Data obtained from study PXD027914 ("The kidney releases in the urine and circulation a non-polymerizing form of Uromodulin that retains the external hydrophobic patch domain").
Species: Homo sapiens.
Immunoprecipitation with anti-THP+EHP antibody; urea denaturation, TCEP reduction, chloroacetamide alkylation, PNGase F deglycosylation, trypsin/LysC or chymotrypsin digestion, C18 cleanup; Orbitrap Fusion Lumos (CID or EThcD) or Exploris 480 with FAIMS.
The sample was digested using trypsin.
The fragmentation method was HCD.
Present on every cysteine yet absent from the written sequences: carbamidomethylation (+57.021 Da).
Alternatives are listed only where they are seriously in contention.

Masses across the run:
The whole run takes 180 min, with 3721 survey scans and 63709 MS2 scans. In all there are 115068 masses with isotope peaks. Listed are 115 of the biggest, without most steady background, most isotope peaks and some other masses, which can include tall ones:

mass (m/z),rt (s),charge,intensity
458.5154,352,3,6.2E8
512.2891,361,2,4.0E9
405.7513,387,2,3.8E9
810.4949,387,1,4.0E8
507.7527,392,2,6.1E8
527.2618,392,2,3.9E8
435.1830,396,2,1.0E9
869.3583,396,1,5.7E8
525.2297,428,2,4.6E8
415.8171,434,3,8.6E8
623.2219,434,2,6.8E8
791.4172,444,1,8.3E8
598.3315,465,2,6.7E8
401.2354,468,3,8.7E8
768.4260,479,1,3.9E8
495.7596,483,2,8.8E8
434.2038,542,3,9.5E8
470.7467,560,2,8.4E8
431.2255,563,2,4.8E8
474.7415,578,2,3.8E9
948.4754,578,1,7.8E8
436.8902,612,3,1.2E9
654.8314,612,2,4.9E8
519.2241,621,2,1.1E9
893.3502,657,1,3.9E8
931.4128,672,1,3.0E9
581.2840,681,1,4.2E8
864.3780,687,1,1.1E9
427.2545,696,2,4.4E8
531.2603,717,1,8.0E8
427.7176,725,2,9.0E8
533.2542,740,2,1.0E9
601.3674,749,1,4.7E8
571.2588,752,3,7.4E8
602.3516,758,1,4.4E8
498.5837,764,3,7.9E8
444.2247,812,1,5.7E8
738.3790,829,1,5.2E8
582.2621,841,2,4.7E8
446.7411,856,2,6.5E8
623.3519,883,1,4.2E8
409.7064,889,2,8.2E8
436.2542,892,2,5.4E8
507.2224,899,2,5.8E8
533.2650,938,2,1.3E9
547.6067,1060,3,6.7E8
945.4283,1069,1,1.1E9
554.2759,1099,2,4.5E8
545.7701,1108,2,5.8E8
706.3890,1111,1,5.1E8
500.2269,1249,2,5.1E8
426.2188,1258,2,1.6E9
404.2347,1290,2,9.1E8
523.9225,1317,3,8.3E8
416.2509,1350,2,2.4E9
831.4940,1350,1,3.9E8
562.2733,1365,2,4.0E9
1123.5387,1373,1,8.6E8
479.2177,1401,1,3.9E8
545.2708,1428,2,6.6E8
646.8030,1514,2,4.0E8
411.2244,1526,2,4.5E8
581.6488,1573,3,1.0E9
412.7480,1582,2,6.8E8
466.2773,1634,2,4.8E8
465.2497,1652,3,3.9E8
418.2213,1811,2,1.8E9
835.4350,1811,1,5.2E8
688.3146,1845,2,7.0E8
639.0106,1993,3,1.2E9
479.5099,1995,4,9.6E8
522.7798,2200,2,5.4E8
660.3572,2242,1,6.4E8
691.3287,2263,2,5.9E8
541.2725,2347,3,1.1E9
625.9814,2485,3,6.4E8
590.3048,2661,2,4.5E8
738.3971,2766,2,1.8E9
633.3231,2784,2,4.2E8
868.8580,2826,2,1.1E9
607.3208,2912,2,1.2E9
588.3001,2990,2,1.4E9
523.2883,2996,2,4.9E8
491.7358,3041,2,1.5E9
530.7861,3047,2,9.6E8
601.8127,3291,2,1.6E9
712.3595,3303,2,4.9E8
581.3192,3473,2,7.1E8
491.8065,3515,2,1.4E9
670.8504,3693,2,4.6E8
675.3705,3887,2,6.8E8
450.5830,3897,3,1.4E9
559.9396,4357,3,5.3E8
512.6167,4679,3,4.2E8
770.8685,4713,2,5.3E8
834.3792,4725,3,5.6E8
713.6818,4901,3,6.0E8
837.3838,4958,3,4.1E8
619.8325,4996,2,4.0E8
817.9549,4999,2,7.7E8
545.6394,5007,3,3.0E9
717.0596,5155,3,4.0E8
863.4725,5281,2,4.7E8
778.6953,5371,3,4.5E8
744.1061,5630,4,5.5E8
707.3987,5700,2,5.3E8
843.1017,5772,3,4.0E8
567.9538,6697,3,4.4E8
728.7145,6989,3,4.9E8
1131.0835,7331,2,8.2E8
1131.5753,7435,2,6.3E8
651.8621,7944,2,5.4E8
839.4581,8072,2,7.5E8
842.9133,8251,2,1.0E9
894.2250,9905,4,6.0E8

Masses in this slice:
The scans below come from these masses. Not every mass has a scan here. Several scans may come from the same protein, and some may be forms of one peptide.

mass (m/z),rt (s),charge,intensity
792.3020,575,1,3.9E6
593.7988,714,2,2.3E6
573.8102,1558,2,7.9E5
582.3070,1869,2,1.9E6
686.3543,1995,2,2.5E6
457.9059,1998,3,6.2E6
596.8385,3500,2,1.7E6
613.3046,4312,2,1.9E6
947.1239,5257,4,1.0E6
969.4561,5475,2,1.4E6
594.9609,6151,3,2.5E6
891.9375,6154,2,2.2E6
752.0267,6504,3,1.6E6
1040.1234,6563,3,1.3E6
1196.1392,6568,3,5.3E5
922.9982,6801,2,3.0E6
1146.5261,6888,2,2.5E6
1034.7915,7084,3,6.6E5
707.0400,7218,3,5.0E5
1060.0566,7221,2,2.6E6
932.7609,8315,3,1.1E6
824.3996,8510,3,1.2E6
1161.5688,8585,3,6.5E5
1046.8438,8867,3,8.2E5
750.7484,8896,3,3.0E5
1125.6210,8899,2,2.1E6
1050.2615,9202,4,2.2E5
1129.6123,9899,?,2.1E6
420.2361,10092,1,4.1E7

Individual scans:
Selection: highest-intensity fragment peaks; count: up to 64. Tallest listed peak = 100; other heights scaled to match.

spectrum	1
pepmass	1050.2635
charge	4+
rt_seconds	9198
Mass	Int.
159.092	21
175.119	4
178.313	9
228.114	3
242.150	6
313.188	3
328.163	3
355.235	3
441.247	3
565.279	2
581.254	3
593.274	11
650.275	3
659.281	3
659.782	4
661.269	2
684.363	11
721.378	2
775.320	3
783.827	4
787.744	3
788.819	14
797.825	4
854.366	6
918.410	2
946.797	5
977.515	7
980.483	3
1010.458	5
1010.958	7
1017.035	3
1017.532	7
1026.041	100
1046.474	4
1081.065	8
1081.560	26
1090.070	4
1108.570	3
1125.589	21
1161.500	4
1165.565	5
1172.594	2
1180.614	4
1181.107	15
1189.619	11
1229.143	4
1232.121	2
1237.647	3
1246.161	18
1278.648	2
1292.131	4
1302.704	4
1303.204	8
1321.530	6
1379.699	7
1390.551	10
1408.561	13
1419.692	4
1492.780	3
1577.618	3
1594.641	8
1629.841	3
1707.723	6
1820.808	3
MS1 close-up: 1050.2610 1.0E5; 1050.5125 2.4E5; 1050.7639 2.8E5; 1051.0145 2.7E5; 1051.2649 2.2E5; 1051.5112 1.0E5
Peptide: FPANYPNNQN(+0.98)CSWIIQAQPPLNHITLSFTHFELER [likely]; PFANYPNNQN(+0.98)CSWIIQAQPPLNHITLSFTHFELER [unlikely]
The order of two neighbouring residues is in doubt.
Fragment annotation under the best match:
- 175.119: y1+
- 1165.565: y9+
- 1278.648: y10+
- 1379.699: y11+
- 1492.780: y12+
- 1629.841: y13+
- 977.515: y16++
- 1026.041: y17++
- 684.363: y17+++
- 1090.070: y18++
- 1125.589: y19++
- 1189.619: y20++
- 1246.161: y21++
- 1302.704: y22++
- 593.274: b5+
- 918.410: b8+
- 1046.474: b9+
- 1161.500: b10+
- 1321.530: b11+
- 1408.561: b12+
- 1594.641: b13+
- 1707.723: b14+
- 1820.808: b15+
- 1017.035: y17-H2O++
- 1017.532: y17-NH3++
- 1081.065: y18-H2O++
- 1081.560: y18-NH3++
- 1180.614: y20-H2O++
- 1181.107: y20-NH3++
- 1237.647: y21-NH3++
- 1390.551: b12-H2O+
- 1577.618: b13-NH3+
- 565.279: a5+
- 242.150: IQ internal
- 313.188: IQA internal
- 328.163: QAQ internal
- 355.235: IIQ internal
- 441.247: IQAQ internal
- 159.092: W immonium
- 1303.204: y22++ isotope

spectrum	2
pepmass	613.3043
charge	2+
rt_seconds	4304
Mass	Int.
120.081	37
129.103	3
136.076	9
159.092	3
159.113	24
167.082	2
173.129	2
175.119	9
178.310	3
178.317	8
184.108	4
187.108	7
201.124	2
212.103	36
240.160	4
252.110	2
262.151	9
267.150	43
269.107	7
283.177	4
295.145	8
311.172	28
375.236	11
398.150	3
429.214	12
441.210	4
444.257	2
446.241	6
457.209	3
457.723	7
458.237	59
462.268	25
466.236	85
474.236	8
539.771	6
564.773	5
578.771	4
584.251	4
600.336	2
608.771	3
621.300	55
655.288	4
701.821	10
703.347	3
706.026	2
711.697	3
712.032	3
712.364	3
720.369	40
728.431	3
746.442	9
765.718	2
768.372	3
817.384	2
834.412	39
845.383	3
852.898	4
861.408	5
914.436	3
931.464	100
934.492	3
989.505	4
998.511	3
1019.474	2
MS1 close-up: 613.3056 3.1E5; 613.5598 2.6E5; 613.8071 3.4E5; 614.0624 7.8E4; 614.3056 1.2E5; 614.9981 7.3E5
Peptide: FFPNVYPGER [confident]
Fragment annotation:
- 175.119: y1+
- 458.237: y4+
- 621.300: y5+
- 720.369: y6+
- 834.412: y7+
- 931.464: y8+
- 466.236: y8++
- 539.771: y9++
- 295.145: b2+
- 768.372: b6+
- 441.210: y4-NH3+
- 703.347: y6-NH3+
- 817.384: y7-NH3+
- 914.436: y8-NH3+
- 457.723: y8-NH3++
- 267.150: a2+
- 184.108: PN-CO internal
- 212.103: PN internal
- 311.172: PNV internal
- 474.236: PNVY internal
- 120.081: F immonium
- 136.076: Y immonium

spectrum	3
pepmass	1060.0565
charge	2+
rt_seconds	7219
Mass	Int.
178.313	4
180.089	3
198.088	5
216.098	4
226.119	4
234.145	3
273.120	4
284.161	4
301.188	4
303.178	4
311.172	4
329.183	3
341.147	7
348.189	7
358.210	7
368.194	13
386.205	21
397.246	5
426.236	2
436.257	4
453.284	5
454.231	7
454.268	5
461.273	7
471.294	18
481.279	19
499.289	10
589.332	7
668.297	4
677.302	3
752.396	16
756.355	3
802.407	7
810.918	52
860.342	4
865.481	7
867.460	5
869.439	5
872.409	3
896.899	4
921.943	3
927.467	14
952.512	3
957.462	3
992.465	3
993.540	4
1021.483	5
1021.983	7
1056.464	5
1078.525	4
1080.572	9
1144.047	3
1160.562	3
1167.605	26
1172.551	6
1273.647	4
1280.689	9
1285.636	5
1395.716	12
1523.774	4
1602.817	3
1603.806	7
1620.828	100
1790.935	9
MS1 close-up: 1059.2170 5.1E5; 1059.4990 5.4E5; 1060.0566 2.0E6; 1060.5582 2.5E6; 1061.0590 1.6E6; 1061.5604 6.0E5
Peptide: GSAIGLPQN(+0.98)ISSQIYQLNSK [confident]
Fragment annotation:
- 234.145: y2+
- 348.189: y3+
- 461.273: y4+
- 589.332: y5+
- 752.396: y6+
- 865.481: y7+
- 993.540: y8+
- 1080.572: y9+
- 1167.605: y10+
- 1280.689: y11+
- 1395.716: y12+
- 1523.774: y13+
- 1620.828: y14+
- 810.918: y14++
- 867.460: y15++
- 1790.935: y16+
- 216.098: b3+
- 329.183: b4+
- 386.205: b5+
- 499.289: b6+
- 952.512: b10+
- 1602.817: y14-H2O+
- 1603.806: y14-NH3+
- 802.407: y14-NH3++
- 198.088: b3-H2O+
- 311.172: b4-H2O+
- 368.194: b5-H2O+
- 481.279: b6-H2O+
- 301.188: a4+
- 358.210: a5+
- 471.294: a6+
- 226.119: PQ internal
- 341.147: PQN(+0.98) internal
- 454.231: LPQN(+0.98) internal

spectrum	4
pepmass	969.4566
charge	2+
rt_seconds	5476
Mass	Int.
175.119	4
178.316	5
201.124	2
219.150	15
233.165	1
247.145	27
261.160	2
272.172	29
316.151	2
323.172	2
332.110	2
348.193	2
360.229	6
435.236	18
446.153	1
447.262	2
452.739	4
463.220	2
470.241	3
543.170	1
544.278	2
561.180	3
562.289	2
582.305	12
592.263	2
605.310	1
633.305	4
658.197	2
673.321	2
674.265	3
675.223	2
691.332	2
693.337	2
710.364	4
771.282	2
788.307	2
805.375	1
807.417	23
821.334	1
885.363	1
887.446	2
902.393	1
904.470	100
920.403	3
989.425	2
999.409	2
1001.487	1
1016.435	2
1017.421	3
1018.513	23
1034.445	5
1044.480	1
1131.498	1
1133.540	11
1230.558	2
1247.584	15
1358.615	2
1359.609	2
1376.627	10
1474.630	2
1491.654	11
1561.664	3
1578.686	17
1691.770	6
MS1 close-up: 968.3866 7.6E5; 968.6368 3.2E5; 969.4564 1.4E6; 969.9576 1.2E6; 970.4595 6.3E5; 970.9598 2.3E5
Peptide: VFLSDENDNPPQFYPR [confident]
Fragment annotation:
- 175.119: y1+
- 272.172: y2+
- 435.236: y3+
- 582.305: y4+
- 710.364: y5+
- 807.417: y6+
- 904.470: y7+
- 1018.513: y8+
- 1133.540: y9+
- 1247.584: y10+
- 1376.627: y11+
- 1491.654: y12+
- 1578.686: y13+
- 1691.770: y14+
- 247.145: b2+
- 360.229: b3+
- 447.262: b4+
- 562.289: b5+
- 691.332: b6+
- 805.375: b7+
- 920.403: b8+
- 1034.445: b9+
- 1131.498: b10+
- 693.337: y5-NH3+
- 887.446: y7-NH3+
- 1001.487: y8-NH3+
- 1230.558: y10-NH3+
- 1358.615: y11-H2O+
- 1359.609: y11-NH3+
- 1474.630: y12-NH3+
- 1561.664: y13-NH3+
- 544.278: b5-H2O+
- 673.321: b6-H2O+
- 902.393: b8-H2O+
- 1016.435: b9-H2O+
- 1017.421: b9-NH3+
- 219.150: a2+
- 201.124: LS internal
- 233.165: FL-CO internal
- 261.160: FL internal
- 316.151: LSD internal
- 323.172: PPQ internal
- 332.110: SDE internal
- 348.193: FLS internal
- 446.153: SDEN internal
- 463.220: FLSD internal
- 470.241: PPQF internal
- 633.305: PPQFY internal

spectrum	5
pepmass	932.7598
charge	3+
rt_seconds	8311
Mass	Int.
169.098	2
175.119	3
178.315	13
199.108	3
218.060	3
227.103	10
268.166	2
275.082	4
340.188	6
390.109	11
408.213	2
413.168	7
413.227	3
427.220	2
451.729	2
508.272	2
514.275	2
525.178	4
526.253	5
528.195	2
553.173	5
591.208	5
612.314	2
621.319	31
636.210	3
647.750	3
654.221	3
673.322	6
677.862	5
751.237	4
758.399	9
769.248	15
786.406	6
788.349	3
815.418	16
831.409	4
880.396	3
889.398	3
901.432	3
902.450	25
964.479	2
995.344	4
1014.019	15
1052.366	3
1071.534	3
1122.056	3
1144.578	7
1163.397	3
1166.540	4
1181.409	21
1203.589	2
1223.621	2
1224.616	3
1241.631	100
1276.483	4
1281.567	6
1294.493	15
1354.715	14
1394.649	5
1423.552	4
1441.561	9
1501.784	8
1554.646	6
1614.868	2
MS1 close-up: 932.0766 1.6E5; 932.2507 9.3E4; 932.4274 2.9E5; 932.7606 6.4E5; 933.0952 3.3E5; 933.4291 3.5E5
Peptide: CGGN(+0.98)YTDPEGELFLPELSGPFTHTR via the M+1 peak [probable]
Fragment annotation:
- 175.119: y1+
- 413.227: y3+
- 514.275: y4+
- 758.399: y6+
- 815.418: y7+
- 408.213: y7++
- 902.450: y8+
- 451.729: y8++
- 508.272: y9++
- 1144.578: y10+
- 1241.631: y11+
- 621.319: y11++
- 1354.715: y12+
- 677.862: y12++
- 1501.784: y13+
- 1614.868: y14+
- 1014.019: y18++
- 1071.534: y19++
- 1122.056: y20++
- 1203.589: y21++
- 218.060: b2+
- 275.082: b3+
- 390.109: b4+
- 553.173: b5+
- 654.221: b6+
- 769.248: b7+
- 995.344: b9+
- 1052.366: b10+
- 1181.409: b11+
- 1294.493: b12+
- 1441.561: b13+
- 1554.646: b14+
- 1223.621: y11-H2O+
- 612.314: y11-H2O++
- 636.210: b6-H2O+
- 751.237: b7-H2O+
- 1163.397: b11-H2O+
- 1276.483: b12-H2O+
- 1423.552: b13-H2O+
- 525.178: a5+
- 199.108: PE-CO internal
- 227.103: PE internal
- 340.188: LPE internal
- 413.168: PEGE internal
- 427.220: PELS internal
- 526.253: PEGEL internal
- 673.322: PEGELF internal
- 1224.616: y11-H2O+ isotope

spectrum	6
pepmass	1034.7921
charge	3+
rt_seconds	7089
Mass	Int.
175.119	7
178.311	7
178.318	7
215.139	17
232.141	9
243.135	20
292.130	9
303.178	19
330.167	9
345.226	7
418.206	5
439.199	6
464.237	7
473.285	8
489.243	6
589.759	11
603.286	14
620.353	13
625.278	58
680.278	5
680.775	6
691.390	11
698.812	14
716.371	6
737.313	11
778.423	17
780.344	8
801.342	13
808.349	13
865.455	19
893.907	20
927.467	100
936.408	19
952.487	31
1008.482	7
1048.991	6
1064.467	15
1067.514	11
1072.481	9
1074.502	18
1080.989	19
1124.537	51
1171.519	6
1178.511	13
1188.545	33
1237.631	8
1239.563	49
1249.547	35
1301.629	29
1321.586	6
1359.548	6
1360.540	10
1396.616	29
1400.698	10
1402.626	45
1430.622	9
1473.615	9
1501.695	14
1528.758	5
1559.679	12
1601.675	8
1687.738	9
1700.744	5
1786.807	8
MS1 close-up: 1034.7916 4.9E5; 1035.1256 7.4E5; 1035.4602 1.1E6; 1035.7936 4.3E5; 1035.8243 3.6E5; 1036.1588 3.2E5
Peptide: LESMDNCPHEFLQVYDGDSSSAFQLGR [confident]
Fragment annotation:
- 175.119: y1+
- 232.141: y2+
- 345.226: y3+
- 473.285: y4+
- 620.353: y5+
- 691.390: y6+
- 778.423: y7+
- 865.455: y8+
- 952.487: y9+
- 1067.514: y10+
- 1124.537: y11+
- 1239.563: y12+
- 1402.626: y13+
- 1501.695: y14+
- 1321.586: y23++
- 1430.622: y25++
- 243.135: b2+
- 330.167: b3+
- 1360.540: b11+
- 680.775: b11++
- 1473.615: b12+
- 737.313: b12++
- 1601.675: b13+
- 801.342: b13++
- 1700.744: b14+
- 215.139: a2+

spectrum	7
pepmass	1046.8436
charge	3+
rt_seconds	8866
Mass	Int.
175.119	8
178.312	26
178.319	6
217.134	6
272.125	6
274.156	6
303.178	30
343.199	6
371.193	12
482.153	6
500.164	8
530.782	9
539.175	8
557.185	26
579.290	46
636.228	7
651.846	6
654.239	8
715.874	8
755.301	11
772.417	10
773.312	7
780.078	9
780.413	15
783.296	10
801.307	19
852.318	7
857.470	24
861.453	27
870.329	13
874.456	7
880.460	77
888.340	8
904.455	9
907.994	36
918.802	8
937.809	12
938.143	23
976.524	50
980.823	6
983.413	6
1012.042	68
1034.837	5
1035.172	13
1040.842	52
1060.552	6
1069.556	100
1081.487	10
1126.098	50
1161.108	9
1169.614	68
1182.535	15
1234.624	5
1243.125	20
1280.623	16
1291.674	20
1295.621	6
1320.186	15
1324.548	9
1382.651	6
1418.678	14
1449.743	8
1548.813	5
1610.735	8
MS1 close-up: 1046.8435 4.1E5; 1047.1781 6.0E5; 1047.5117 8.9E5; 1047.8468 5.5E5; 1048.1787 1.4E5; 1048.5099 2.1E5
Peptide: (-17.03)-QSEGDGPFSIDAHTGLLQLERPLDFEQR [confident]
Fragment annotation:
- 175.119: y1+
- 303.178: y2+
- 579.290: y4+
- 904.455: y7+
- 1060.552: y8+
- 530.782: y8++
- 651.846: y10++
- 715.874: y11++
- 772.417: y12++
- 857.470: y14++
- 907.994: y15++
- 976.524: y16++
- 1012.042: y17++
- 1069.556: y18++
- 1126.098: y19++
- 1169.614: y20++
- 1291.674: y22++
- 1320.186: y23++
- 937.809: y25+++
- 980.823: y26+++
- 500.164: b5+
- 557.185: b6+
- 654.239: b7+
- 801.307: b8+
- 888.340: b9+
- 1324.548: b13+
- 1280.623: b24++
- 1418.678: b26++
- 1161.108: y20-NH3++
- 1234.624: y21-NH3++
- 482.153: b5-H2O+
- 539.175: b6-H2O+
- 636.228: b7-H2O+
- 783.296: b8-H2O+
- 870.329: b9-H2O+
- 983.413: b10-H2O+
- 773.312: a8+
- 1040.842: precursor-H2O+++
- 371.193: QLE internal
- 938.143: y25+++ isotope

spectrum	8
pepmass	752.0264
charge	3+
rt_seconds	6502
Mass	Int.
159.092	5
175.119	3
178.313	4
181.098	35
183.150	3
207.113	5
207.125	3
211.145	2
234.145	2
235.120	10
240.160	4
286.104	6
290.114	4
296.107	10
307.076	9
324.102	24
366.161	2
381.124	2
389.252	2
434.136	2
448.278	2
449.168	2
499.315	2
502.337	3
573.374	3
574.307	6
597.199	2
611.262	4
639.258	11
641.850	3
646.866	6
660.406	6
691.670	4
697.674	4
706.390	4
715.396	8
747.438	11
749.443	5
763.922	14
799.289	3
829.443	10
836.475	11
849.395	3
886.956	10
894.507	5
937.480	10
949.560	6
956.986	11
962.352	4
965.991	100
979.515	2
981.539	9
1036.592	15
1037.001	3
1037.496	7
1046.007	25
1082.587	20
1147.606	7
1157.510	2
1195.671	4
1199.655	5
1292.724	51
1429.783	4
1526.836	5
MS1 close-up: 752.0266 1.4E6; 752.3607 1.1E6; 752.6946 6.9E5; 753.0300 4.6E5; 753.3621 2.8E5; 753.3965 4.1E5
Peptide: YCGTDMPHPITSFSSALTLR [confident]
Fragment annotation:
- 175.119: y1+
- 389.252: y3+
- 502.337: y4+
- 573.374: y5+
- 660.406: y6+
- 747.438: y7+
- 894.507: y8+
- 981.539: y9+
- 1082.587: y10+
- 1195.671: y11+
- 1292.724: y12+
- 646.866: y12++
- 1429.783: y13+
- 715.396: y13++
- 1526.836: y14+
- 763.922: y14++
- 829.443: y15++
- 886.956: y16++
- 937.480: y17++
- 965.991: y18++
- 1046.007: y19++
- 697.674: y19+++
- 324.102: b2+
- 381.124: b3+
- 597.199: b5+
- 962.352: b8+
- 706.390: y13-H2O++
- 956.986: y18-H2O++
- 1037.001: y19-H2O++
- 1037.496: y19-NH3++
- 296.107: a2+
- 183.150: PI-CO internal
- 207.125: PH-CO internal
- 211.145: PI internal
- 235.120: PH internal
- 366.161: MPH internal
- 434.136: CGTD internal

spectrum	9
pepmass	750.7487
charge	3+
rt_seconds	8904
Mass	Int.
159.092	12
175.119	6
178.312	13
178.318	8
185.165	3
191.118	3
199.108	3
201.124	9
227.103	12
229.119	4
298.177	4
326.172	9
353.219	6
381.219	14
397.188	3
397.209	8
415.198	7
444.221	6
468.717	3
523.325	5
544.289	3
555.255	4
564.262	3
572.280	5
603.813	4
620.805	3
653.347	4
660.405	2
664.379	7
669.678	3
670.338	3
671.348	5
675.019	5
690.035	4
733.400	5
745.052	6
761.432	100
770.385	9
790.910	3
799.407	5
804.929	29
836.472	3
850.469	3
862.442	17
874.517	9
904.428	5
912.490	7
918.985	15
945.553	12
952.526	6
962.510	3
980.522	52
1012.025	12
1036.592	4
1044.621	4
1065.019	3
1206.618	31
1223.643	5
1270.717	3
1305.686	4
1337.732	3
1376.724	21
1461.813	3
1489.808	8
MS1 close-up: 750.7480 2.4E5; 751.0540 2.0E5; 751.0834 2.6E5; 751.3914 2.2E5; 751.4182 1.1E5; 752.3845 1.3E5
Peptide: (-17.03)-QLYRPEPLPEVALPGSFVVR [probable]
Fragment annotation:
- 175.119: y1+
- 664.379: y6+
- 761.432: y7+
- 381.219: y7++
- 874.517: y8+
- 945.553: y9+
- 1044.621: y10+
- 1270.717: y12+
- 544.289: b4+
- 770.385: b6+
- 980.522: b8+
- 1206.618: b10+
- 603.813: b10++
- 1305.686: b11+
- 653.347: b11++
- 1376.724: b12+
- 1489.808: b13+
- 962.510: b8-H2O+
- 952.526: a8+
- 1461.813: a13+
- 199.108: PE-CO internal
- 201.124: EV-CO internal
- 227.103: PE internal
- 229.119: EV internal
- 326.172: PEV internal
- 397.209: PEVA internal

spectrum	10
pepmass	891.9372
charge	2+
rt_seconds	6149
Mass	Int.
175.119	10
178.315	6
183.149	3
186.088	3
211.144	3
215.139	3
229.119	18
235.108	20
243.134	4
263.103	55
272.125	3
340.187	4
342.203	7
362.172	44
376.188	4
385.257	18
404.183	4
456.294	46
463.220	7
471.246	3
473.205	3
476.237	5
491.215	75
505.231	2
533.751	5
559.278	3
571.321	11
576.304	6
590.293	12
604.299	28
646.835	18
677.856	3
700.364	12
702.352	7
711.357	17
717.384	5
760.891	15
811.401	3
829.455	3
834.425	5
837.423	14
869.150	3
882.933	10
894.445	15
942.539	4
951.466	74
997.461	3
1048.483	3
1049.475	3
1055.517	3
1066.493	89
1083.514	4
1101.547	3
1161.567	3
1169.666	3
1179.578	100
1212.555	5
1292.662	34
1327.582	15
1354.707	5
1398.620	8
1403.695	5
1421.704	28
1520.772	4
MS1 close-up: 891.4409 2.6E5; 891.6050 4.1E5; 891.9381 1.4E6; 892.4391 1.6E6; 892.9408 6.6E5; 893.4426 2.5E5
Peptide: DFVEILDGGHEDAPLR [confident]
Fragment annotation:
- 175.119: y1+
- 385.257: y3+
- 456.294: y4+
- 571.321: y5+
- 700.364: y6+
- 837.423: y7+
- 894.445: y8+
- 951.466: y9+
- 476.237: y9++
- 1066.493: y10+
- 533.751: y10++
- 1179.578: y11+
- 590.293: y11++
- 1292.662: y12+
- 646.835: y12++
- 1421.704: y13+
- 711.357: y13++
- 1520.772: y14+
- 760.891: y14++
- 834.425: y15++
- 263.103: b2+
- 362.172: b3+
- 491.215: b4+
- 604.299: b5+
- 717.384: b6+
- 1083.514: b10+
- 1212.555: b11+
- 1327.582: b12+
- 1398.620: b13+
- 1048.483: y10-H2O+
- 1049.475: y10-NH3+
- 1161.567: y11-H2O+
- 1403.695: y13-H2O+
- 702.352: y13-H2O++
- 473.205: b4-H2O+
- 235.108: a2+
- 463.220: a4+
- 576.304: a5+
- 1055.517: a10+
- 882.933: precursor-H2O++
- 183.149: PL-CO internal
- 211.144: PL internal
- 215.139: EI-CO internal
- 229.119: VE internal
- 243.134: EI internal
- 342.203: VEI internal
- 376.188: FVE internal
- 471.246: EILD internal

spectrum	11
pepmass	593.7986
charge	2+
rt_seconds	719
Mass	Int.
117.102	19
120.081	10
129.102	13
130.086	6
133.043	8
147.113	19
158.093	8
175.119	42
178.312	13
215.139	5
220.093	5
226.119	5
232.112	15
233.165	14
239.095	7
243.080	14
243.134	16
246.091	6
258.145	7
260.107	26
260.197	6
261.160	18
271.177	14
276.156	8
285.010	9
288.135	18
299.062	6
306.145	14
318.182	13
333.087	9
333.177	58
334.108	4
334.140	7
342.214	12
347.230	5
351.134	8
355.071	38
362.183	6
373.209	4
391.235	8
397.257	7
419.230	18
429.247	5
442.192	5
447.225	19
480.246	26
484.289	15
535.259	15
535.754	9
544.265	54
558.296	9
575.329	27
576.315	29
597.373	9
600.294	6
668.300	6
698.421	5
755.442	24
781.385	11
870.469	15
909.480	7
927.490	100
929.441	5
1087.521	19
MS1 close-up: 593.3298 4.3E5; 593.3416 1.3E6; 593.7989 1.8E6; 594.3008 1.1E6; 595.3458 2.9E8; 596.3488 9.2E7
Peptide: VCGN(+0.98)GTISHIK [confident]
Fragment annotation:
- 147.113: y1+
- 260.197: y2+
- 397.257: y3+
- 484.289: y4+
- 597.373: y5+
- 698.421: y6+
- 755.442: y7+
- 870.469: y8+
- 927.490: y9+
- 1087.521: y10+
- 544.265: y10++
- 260.107: b2+
- 129.102: y1-H2O+
- 130.086: y1-NH3+
- 909.480: y9-H2O+
- 535.259: y10-H2O++
- 535.754: y10-NH3++
- 232.112: a2+
- 333.087: CGN(+0.98) internal
- 133.043: C(cam) immonium

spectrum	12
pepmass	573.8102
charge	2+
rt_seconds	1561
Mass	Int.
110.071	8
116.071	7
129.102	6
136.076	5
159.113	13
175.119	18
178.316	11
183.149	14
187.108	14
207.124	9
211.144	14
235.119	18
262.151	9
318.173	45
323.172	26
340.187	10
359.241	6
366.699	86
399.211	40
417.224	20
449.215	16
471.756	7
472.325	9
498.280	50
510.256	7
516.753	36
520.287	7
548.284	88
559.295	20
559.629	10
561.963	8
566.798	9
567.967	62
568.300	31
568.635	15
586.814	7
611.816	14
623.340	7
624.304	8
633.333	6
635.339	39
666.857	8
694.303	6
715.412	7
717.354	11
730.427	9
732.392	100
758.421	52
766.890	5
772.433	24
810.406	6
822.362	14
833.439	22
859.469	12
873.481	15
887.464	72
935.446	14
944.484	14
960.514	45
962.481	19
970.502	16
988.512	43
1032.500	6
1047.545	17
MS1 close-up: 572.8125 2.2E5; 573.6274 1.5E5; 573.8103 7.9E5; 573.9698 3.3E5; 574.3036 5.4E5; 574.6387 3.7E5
Peptide: VSSTGNELAIR [probable]
Fragment annotation:
- 175.119: y1+
- 359.241: y3+
- 472.325: y4+
- 715.412: y6+
- 772.433: y7+
- 873.481: y8+
- 960.514: y9+
- 1047.545: y10+
- 187.108: b2+
- 471.756: y9-H2O++
- 159.113: a2+

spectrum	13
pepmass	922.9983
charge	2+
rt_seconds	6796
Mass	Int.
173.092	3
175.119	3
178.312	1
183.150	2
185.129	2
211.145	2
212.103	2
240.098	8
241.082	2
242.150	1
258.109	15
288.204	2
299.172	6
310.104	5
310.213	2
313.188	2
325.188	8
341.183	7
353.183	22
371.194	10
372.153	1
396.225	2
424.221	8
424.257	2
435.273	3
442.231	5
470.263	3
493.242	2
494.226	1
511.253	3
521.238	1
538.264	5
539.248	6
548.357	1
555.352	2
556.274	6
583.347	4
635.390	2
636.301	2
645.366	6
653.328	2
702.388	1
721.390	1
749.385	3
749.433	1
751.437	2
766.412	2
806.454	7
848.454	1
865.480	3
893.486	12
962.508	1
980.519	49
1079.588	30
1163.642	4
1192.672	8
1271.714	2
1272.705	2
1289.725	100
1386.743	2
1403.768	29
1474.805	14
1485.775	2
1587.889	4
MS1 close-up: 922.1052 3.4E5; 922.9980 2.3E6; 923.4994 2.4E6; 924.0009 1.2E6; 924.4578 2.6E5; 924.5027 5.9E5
Peptide: EQLANPIVSSGNSLFLR [confident]
Fragment annotation:
- 175.119: y1+
- 288.204: y2+
- 435.273: y3+
- 548.357: y4+
- 635.390: y5+
- 749.433: y6+
- 806.454: y7+
- 893.486: y8+
- 980.519: y9+
- 1079.588: y10+
- 1192.672: y11+
- 1289.725: y12+
- 645.366: y12++
- 1403.768: y13+
- 702.388: y13++
- 1474.805: y14+
- 1587.889: y15+
- 258.109: b2+
- 371.194: b3+
- 442.231: b4+
- 556.274: b5+
- 653.328: b6+
- 766.412: b7+
- 865.480: b8+
- 962.508: y9-H2O+
- 1271.714: y12-H2O+
- 1272.705: y12-NH3+
- 1386.743: y13-NH3+
- 240.098: b2-H2O+
- 241.082: b2-NH3+
- 353.183: b3-H2O+
- 424.221: b4-H2O+
- 538.264: b5-H2O+
- 539.248: b5-NH3+
- 636.301: b6-NH3+
- 749.385: b7-NH3+
- 848.454: b8-NH3+
- 183.150: PI-CO internal
- 185.129: LA internal
- 211.145: PI internal
- 212.103: NP internal
- 242.150: QL internal
- 299.172: LAN internal
- 310.213: PIV internal
- 313.188: QLA internal
- 325.188: NPI internal
- 396.225: LANP internal
- 424.257: NPIV internal

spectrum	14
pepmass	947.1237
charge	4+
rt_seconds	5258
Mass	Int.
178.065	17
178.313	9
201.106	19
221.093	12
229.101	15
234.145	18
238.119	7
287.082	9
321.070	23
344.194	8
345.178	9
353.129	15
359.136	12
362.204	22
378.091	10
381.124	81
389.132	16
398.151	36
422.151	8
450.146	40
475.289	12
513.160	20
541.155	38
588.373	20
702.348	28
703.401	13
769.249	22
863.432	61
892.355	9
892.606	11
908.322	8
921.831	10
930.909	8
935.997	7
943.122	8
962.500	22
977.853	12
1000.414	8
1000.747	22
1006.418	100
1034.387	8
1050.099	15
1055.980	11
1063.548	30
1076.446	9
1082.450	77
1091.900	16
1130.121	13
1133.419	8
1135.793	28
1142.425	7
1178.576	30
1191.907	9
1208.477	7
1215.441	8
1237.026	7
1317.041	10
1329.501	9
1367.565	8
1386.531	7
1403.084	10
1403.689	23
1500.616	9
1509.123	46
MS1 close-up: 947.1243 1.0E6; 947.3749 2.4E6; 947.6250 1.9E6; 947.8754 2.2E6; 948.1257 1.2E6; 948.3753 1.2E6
Peptide: YGCCPMPN(+0.98)ATCCSDHLHCCPQDTVCDLIQSK [probable]
Fragment annotation:
- 234.145: y2+
- 362.204: y3+
- 475.289: y4+
- 588.373: y5+
- 703.401: y6+
- 863.432: y7+
- 962.500: y8+
- 1063.548: y9+
- 1178.576: y10+
- 1403.689: y12+
- 702.348: y12++
- 930.909: y15++
- 1055.980: y17++
- 1237.026: y20++
- 1317.041: y21++
- 1367.565: y22++
- 1403.084: y23++
- 1509.123: y25++
- 1006.418: y25+++
- 1050.099: y26+++
- 1082.450: y27+++
- 1135.793: y28+++
- 221.093: b2+
- 381.124: b3+
- 541.155: b4+
- 769.249: b6+
- 1191.907: b19++
- 908.322: b22+++
- 344.194: y3-H2O+
- 345.178: y3-NH3+
- 1500.616: y25-NH3++
- 353.129: a3+
- 513.160: a4+
- 201.106: PM-CO internal
- 229.101: PM internal
- 321.070: CC internal
- 378.091: GCC internal
- 389.132: CPM internal

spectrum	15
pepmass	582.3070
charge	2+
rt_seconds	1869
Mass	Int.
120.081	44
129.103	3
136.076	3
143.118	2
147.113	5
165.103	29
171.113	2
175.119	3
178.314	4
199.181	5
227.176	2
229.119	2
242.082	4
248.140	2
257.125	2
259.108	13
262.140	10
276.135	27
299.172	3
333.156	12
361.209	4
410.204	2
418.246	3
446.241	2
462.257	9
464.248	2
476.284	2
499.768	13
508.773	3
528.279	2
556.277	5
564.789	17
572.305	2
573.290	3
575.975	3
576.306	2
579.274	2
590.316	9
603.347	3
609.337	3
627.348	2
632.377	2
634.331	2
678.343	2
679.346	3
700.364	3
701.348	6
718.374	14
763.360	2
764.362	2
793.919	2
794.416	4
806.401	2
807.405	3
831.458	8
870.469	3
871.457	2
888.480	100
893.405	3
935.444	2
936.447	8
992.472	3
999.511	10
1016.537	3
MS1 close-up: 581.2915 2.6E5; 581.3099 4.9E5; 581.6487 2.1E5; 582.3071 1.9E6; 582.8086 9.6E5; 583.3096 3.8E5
Peptide: FQGLQQTVDK [confident]
Fragment annotation:
- 147.113: y1+
- 262.140: y2+
- 361.209: y3+
- 462.257: y4+
- 590.316: y5+
- 718.374: y6+
- 831.458: y7+
- 888.480: y8+
- 1016.537: y9+
- 508.773: y9++
- 276.135: b2+
- 333.156: b3+
- 446.241: b4+
- 129.103: y1-H2O+
- 572.305: y5-H2O+
- 700.364: y6-H2O+
- 701.348: y6-NH3+
- 870.469: y8-H2O+
- 871.457: y8-NH3+
- 999.511: y9-NH3+
- 499.768: y9-H2O++
- 259.108: b2-NH3+
- 248.140: a2+
- 418.246: a4+
- 143.118: GL-CO internal
- 171.113: GL internal
- 257.125: QQ internal
- 299.172: QGL internal
- 120.081: F immonium

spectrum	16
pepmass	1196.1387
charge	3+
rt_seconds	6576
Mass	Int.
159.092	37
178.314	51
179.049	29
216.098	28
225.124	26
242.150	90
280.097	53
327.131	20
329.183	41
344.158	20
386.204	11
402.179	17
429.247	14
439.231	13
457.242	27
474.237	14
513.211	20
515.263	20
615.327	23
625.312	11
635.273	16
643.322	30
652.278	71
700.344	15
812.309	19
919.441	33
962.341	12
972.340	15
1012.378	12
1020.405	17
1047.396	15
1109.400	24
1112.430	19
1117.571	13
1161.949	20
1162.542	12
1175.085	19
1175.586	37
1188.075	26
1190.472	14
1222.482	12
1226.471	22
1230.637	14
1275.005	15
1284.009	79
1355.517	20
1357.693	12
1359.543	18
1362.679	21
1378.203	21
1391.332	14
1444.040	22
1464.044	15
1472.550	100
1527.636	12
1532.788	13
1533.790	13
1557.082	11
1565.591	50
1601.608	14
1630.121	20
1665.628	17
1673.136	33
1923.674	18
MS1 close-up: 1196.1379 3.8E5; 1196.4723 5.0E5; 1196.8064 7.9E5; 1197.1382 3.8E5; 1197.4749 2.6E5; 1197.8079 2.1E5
Peptide: LQSGAWGCCPFTQAVCCEDHIHCCPAGFTC [confident]
Fragment annotation:
- 179.049: y1+
- 280.097: y2+
- 652.278: y6+
- 812.309: y7+
- 972.340: y8+
- 1109.400: y9+
- 1222.482: y10+
- 1359.543: y11+
- 1923.674: y15+
- 962.341: y15++
- 1047.396: y17++
- 1161.949: y19++
- 1284.009: y21++
- 1444.040: y23++
- 1472.550: y24++
- 1565.591: y25++
- 1673.136: y28++
- 242.150: b2+
- 329.183: b3+
- 386.204: b4+
- 457.242: b5+
- 643.322: b6+
- 700.344: b7+
- 1020.405: b9+
- 1226.471: y20-H2O++
- 1275.005: y21-H2O++
- 1355.517: y22-NH3++
- 1464.044: y24-NH3++
- 1557.082: y25-NH3++
- 225.124: b2-NH3+
- 439.231: b5-H2O+
- 625.312: b6-H2O+
- 429.247: a5+
- 615.327: a6+
- 1190.472: precursor-NH3+++
- 216.098: QS internal
- 344.158: QSGA internal
- 402.179: SGAW internal
- 474.237: PFTQ internal
- 159.092: W immonium

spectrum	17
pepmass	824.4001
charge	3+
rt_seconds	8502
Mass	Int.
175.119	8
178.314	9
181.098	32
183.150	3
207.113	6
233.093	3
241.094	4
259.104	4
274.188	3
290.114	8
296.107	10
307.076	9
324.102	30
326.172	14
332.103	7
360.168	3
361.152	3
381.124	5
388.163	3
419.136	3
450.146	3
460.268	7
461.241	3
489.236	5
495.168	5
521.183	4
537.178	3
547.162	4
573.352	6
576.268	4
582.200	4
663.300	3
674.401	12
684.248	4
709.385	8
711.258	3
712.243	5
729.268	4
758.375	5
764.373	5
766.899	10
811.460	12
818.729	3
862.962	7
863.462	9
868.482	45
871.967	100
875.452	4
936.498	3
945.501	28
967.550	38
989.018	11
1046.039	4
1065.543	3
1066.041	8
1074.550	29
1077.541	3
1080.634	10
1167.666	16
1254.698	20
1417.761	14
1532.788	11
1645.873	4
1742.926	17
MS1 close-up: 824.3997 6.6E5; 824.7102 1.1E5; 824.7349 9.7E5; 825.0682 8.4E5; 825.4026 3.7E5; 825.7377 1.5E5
Peptide: YCGNSFPLN(+0.98)YSSIVGHTLWVR [confident]
Fragment annotation:
- 175.119: y1+
- 274.188: y2+
- 460.268: y3+
- 573.352: y4+
- 674.401: y5+
- 811.460: y6+
- 868.482: y7+
- 967.550: y8+
- 1080.634: y9+
- 1167.666: y10+
- 1254.698: y11+
- 1417.761: y12+
- 709.385: y12++
- 1532.788: y13+
- 766.899: y13++
- 1645.873: y14+
- 1742.926: y15+
- 871.967: y15++
- 945.501: y16++
- 989.018: y17++
- 1046.039: y18++
- 1074.550: y19++
- 324.102: b2+
- 381.124: b3+
- 495.168: b4+
- 582.200: b5+
- 729.268: b6+
- 862.962: y15-H2O++
- 863.462: y15-NH3++
- 936.498: y16-H2O++
- 1065.543: y19-H2O++
- 1066.041: y19-NH3++
- 711.258: b6-H2O+
- 712.243: b6-NH3+
- 296.107: a2+
- 818.729: precursor-NH3+++
- 241.094: GNS-H2O internal
- 259.104: GNS internal
- 326.172: PLN(+0.98) internal
- 332.103: CGN internal
- 419.136: CGNS internal
- 489.236: PLN(+0.98)Y internal
- 576.268: PLN(+0.98)YS internal
- 663.300: PLN(+0.98)YSS internal

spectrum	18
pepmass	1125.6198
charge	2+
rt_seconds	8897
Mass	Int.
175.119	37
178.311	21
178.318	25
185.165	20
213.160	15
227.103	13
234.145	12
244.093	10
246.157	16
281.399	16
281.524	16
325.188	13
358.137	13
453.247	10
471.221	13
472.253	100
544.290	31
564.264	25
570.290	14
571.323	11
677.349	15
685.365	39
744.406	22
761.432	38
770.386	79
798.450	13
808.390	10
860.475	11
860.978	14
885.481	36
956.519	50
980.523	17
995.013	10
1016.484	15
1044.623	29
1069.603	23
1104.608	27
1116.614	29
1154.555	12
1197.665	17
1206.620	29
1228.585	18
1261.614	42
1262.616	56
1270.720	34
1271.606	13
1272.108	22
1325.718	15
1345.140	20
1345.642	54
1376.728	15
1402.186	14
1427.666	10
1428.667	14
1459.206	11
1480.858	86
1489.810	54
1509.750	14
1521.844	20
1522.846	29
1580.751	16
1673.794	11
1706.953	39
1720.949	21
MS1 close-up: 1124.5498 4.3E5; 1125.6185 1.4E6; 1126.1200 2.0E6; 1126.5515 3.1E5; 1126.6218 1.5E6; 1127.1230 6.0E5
The same neutral mass as scan 9, at another charge and at about the same time. Recurring here: scan 9's b8+, b10+, b12+, b13+, y1+, y7+, y10+ and y12+.
Peptide: (-17.03)-QLYRPEPLPEVALPGSFVVR [probable]
Fragment annotation:
- 175.119: y1+
- 761.432: y7+
- 1044.623: y10+
- 1270.720: y12+
- 1480.858: y14+
- 1706.953: y16+
- 544.290: b4+
- 770.386: b6+
- 980.523: b8+
- 1206.620: b10+
- 1376.728: b12+
- 1489.810: b13+
- 744.406: y7-NH3+
- 1116.614: precursor-H2O++

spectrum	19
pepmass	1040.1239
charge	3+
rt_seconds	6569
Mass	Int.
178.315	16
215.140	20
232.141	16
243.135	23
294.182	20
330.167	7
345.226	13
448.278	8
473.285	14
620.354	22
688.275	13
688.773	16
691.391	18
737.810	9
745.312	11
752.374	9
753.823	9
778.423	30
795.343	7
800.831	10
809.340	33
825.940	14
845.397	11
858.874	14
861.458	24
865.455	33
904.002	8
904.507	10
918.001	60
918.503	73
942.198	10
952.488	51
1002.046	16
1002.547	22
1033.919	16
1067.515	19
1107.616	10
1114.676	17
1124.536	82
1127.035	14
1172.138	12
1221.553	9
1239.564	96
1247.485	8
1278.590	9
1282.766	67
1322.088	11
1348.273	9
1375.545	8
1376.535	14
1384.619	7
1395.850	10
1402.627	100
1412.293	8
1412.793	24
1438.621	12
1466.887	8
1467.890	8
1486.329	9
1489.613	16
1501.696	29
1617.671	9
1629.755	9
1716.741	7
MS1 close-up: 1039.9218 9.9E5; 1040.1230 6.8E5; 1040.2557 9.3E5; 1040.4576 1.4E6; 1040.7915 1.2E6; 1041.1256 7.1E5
Compared with scan 6, this peptide measures about 16.00 Da heavier. Shared peaks include that scan's y7+, y8+, y9+, y10+, y11+, y12+, y13+ and y14+. Shifted by that mass, divided by the ion's charge: scan 6's b11+ to 1376.535, b11++ to 688.773, b12+ to 1489.613, b12++ to 745.312, b13+ to 1617.671.
Peptide: LESM(+15.99)DNCPHEFLQVYDGDSSSAFQLGR [confident]
Fragment annotation:
- 232.141: y2+
- 345.226: y3+
- 473.285: y4+
- 620.354: y5+
- 691.391: y6+
- 778.423: y7+
- 865.455: y8+
- 952.488: y9+
- 1067.515: y10+
- 1124.536: y11+
- 1239.564: y12+
- 1402.627: y13+
- 1501.696: y14+
- 1629.755: y15+
- 1127.035: y20++
- 1438.621: y25++
- 243.135: b2+
- 330.167: b3+
- 1376.535: b11+
- 688.773: b11++
- 1489.613: b12+
- 745.312: b12++
- 1617.671: b13+
- 809.340: b13++
- 1716.741: b14+
- 858.874: b14++
- 1221.553: y12-H2O+
- 1384.619: y13-H2O+
- 800.831: b13-NH3++
- 215.140: a2+
- 752.374: PHEFLQ internal

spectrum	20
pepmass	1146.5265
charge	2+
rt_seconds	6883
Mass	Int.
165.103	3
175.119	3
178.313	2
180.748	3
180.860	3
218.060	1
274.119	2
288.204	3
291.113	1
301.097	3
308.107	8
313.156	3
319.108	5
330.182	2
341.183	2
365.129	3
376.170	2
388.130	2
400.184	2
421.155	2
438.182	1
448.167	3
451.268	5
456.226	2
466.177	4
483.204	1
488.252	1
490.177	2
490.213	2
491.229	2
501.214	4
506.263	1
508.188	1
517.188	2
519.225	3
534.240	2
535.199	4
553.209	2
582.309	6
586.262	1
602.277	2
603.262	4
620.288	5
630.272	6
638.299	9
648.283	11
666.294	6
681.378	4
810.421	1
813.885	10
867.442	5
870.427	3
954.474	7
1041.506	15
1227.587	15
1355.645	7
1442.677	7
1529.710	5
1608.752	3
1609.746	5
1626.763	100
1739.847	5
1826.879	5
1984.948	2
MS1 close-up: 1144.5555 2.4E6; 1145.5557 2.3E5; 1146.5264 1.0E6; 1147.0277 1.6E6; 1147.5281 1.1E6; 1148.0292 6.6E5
Peptide: FCGTSLPSSQWSSGEVMYLR [confident]
Fragment annotation:
- 175.119: y1+
- 288.204: y2+
- 451.268: y3+
- 582.309: y4+
- 681.378: y5+
- 810.421: y6+
- 867.442: y7+
- 954.474: y8+
- 1041.506: y9+
- 1227.587: y10+
- 1355.645: y11+
- 1442.677: y12+
- 1529.710: y13+
- 1626.763: y14+
- 813.885: y14++
- 1739.847: y15+
- 870.427: y15++
- 1826.879: y16+
- 1984.948: y18+
- 308.107: b2+
- 365.129: b3+
- 466.177: b4+
- 553.209: b5+
- 666.294: b6+
- 1608.752: y14-H2O+
- 1609.746: y14-NH3+
- 448.167: b4-H2O+
- 535.199: b5-H2O+
- 648.283: b6-H2O+
- 438.182: a4+
- 638.299: a6+
- 218.060: CG internal
- 274.119: WS internal
- 301.097: CGT-H2O internal
- 319.108: CGT internal
- 400.184: PSSQ internal
- 586.262: PSSQW internal

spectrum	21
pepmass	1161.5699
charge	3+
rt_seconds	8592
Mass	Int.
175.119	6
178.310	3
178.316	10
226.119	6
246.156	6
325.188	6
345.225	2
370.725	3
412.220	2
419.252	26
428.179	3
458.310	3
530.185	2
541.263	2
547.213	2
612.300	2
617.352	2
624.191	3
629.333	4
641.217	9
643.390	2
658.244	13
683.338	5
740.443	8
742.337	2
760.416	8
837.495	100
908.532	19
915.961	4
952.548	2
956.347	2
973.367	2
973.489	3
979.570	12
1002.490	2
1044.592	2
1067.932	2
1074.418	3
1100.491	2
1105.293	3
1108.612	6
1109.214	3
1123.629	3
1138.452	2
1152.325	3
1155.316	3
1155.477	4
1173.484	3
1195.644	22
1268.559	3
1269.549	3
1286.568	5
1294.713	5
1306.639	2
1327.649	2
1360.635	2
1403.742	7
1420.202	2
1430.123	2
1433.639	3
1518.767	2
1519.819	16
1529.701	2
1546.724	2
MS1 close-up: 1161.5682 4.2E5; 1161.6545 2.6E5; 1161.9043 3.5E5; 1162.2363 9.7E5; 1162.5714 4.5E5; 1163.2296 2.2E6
Peptide: DANDNQPSMTVIFLSADGSPQVSEAAPPGQLVAR [confident]
Fragment annotation:
- 175.119: y1+
- 246.156: y2+
- 345.225: y3+
- 458.310: y4+
- 643.390: y6+
- 740.443: y7+
- 370.725: y7++
- 837.495: y8+
- 419.252: y8++
- 908.532: y9+
- 979.570: y10+
- 1108.612: y11+
- 1195.644: y12+
- 1294.713: y13+
- 1519.819: y15+
- 760.416: y15++
- 530.185: b5+
- 658.244: b6+
- 973.367: b9+
- 1074.418: b10+
- 1173.484: b11+
- 1286.568: b12+
- 1433.639: b13+
- 1546.724: b14+
- 641.217: b6-NH3+
- 956.347: b9-NH3+
- 1155.477: b11-H2O+
- 1268.559: b12-H2O+
- 1269.549: b12-NH3+
- 1529.701: b14-NH3+
- 226.119: QP internal
- 325.188: PQV internal
- 412.220: SPQV internal
- 541.263: PQVSE internal
- 612.300: PQVSEA internal
- 629.333: PSMTVI internal

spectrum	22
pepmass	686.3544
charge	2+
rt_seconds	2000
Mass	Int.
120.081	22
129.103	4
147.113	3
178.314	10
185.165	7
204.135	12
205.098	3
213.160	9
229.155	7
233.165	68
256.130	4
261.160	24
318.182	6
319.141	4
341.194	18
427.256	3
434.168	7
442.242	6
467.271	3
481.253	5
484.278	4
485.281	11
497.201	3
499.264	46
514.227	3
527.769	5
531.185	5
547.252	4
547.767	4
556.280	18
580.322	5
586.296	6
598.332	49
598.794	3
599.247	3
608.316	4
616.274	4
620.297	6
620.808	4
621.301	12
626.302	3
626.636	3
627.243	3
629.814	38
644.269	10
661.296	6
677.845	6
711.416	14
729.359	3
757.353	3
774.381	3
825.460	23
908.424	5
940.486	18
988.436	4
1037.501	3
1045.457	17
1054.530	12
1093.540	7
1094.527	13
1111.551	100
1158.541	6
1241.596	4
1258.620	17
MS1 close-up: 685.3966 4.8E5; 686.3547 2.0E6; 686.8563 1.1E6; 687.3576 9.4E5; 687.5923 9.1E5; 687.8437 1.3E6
Peptide: IFGNDNIVGTHGK [confident]
Fragment annotation:
- 147.113: y1+
- 204.135: y2+
- 341.194: y3+
- 442.242: y4+
- 499.264: y5+
- 598.332: y6+
- 711.416: y7+
- 825.460: y8+
- 940.486: y9+
- 1054.530: y10+
- 527.769: y10++
- 1111.551: y11+
- 556.280: y11++
- 1258.620: y12+
- 629.814: y12++
- 261.160: b2+
- 318.182: b3+
- 547.252: b5+
- 661.296: b6+
- 774.381: b7+
- 129.103: y1-H2O+
- 481.253: y5-H2O+
- 580.322: y6-H2O+
- 1037.501: y10-NH3+
- 1093.540: y11-H2O+
- 1094.527: y11-NH3+
- 547.767: y11-NH3++
- 1241.596: y12-NH3+
- 620.808: y12-H2O++
- 621.301: y12-NH3++
- 644.269: b6-NH3+
- 757.353: b7-NH3+
- 233.165: a2+
- 677.845: precursor-NH3++
- 185.165: IV-CO internal
- 205.098: FG internal
- 213.160: IV internal
- 319.141: FGN internal
- 434.168: FGND internal
- 120.081: F immonium

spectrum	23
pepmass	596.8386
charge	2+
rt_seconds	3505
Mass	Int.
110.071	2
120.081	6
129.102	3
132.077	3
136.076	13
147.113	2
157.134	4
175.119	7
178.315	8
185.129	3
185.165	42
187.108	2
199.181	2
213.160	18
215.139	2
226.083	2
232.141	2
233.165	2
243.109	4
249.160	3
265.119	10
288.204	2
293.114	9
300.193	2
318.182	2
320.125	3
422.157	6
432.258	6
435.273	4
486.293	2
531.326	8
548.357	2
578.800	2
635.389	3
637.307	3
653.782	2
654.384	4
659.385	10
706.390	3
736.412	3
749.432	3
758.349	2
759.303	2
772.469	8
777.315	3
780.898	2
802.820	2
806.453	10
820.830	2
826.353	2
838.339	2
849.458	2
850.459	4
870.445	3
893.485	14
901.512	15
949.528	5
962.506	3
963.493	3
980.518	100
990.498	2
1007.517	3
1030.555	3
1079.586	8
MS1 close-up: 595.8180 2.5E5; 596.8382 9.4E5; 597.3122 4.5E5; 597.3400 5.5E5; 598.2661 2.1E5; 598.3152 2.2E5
Against scan 13, this peptide measures about 652.32 Da lighter. Shared peaks include scan 13's y3+, y4+, y5+, y6+, y7+, y8+, y9+ and y10+. Shifted by that mass: scan 13's b8+ to 213.160 (b2+ here).
Peptide: IVSSGNSLFLR [confident]
Fragment annotation:
- 175.119: y1+
- 288.204: y2+
- 435.273: y3+
- 548.357: y4+
- 635.389: y5+
- 749.432: y6+
- 806.453: y7+
- 893.485: y8+
- 980.518: y9+
- 1079.586: y10+
- 213.160: b2+
- 300.193: b3+
- 531.326: y4-NH3+
- 962.506: y9-H2O+
- 963.493: y9-NH3+
- 185.165: a2+
- 187.108: VS internal
- 120.081: F immonium

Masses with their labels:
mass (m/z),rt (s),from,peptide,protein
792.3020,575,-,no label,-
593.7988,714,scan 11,VCGN(+0.98)GTISHIK,CUBN
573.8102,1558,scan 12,VSSTGNELAIR,CUBN
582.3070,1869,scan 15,FQGLQQTVDK,CUBN
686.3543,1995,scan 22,IFGNDNIVGTHGK,CUBN
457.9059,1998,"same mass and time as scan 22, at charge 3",IFGNDNIVGTHGK,CUBN
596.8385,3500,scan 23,IVSSGNSLFLR,CUBN
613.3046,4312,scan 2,FFPNVYPGER,CUBN
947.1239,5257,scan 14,YGCCPMPN(+0.98)ATCCSDHLHCCPQDTVCDLIQSK,GRN
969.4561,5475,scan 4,VFLSDENDNPPQFYPR,DCHS1
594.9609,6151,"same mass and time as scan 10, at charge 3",DFVEILDGGHEDAPLR,CUBN
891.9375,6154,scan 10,DFVEILDGGHEDAPLR,CUBN
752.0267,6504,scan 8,YCGTDMPHPITSFSSALTLR,CUBN
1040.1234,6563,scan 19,LESM(+15.99)DNCPHEFLQVYDGDSSSAFQLGR,CUBN
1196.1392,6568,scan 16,LQSGAWGCCPFTQAVCCEDHIHCCPAGFTC,GRN
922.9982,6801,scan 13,EQLANPIVSSGNSLFLR,CUBN
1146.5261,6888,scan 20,FCGTSLPSSQWSSGEVMYLR,CUBN
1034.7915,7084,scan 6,LESMDNCPHEFLQVYDGDSSSAFQLGR,CUBN
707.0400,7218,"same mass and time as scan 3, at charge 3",GSAIGLPQN(+0.98)ISSQIYQLNSK,CUBN
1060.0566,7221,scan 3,GSAIGLPQN(+0.98)ISSQIYQLNSK,CUBN
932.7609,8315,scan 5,CGGN(+0.98)YTDPEGELFLPELSGPFTHTR via the M+1 peak,CUBN
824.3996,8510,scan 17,YCGNSFPLN(+0.98)YSSIVGHTLWVR,CUBN
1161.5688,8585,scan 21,DANDNQPSMTVIFLSADGSPQVSEAAPPGQLVAR,DCHS1
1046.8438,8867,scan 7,(-17.03)-QSEGDGPFSIDAHTGLLQLERPLDFEQR,DCHS1
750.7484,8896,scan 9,(-17.03)-QLYRPEPLPEVALPGSFVVR,DCHS1
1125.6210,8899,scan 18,(-17.03)-QLYRPEPLPEVALPGSFVVR,DCHS1
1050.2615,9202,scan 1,FPANYPNNQN(+0.98)CSWIIQAQPPLNHITLSFTHFELER (uncertain),"CUBN, if the peptide is right"
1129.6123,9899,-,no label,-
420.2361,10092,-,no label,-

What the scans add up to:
- Scans 2, 3, 5, 6, 8, 10, 11, 12, 13, 15, 17, 19, 20, 22 and 23: 14 peptides of Cubilin (CUBN, O60494). These scans cover residues 97-116, 124-133, 521-547, 708-732, 778-788, 831-840, 1477-1487, 1584-1600, 1678-1693, 1696-1715, 1811-1831, 1850-1862 and 2296-2315 of its 3623 residues. Scan 1 may belong here too.
- Scans 4, 7, 9, 18 and 21: 4 peptides of Protocadherin-16 (DCHS1, Q96JQ0). These scans cover residues 298-325, 354-387, 475-494 and 673-688 of its 3298 residues.
- Scans 14 and 16: 2 peptides of Progranulin (GRN, P28799). These scans cover residues 229-259 and 299-328 of its 593 residues.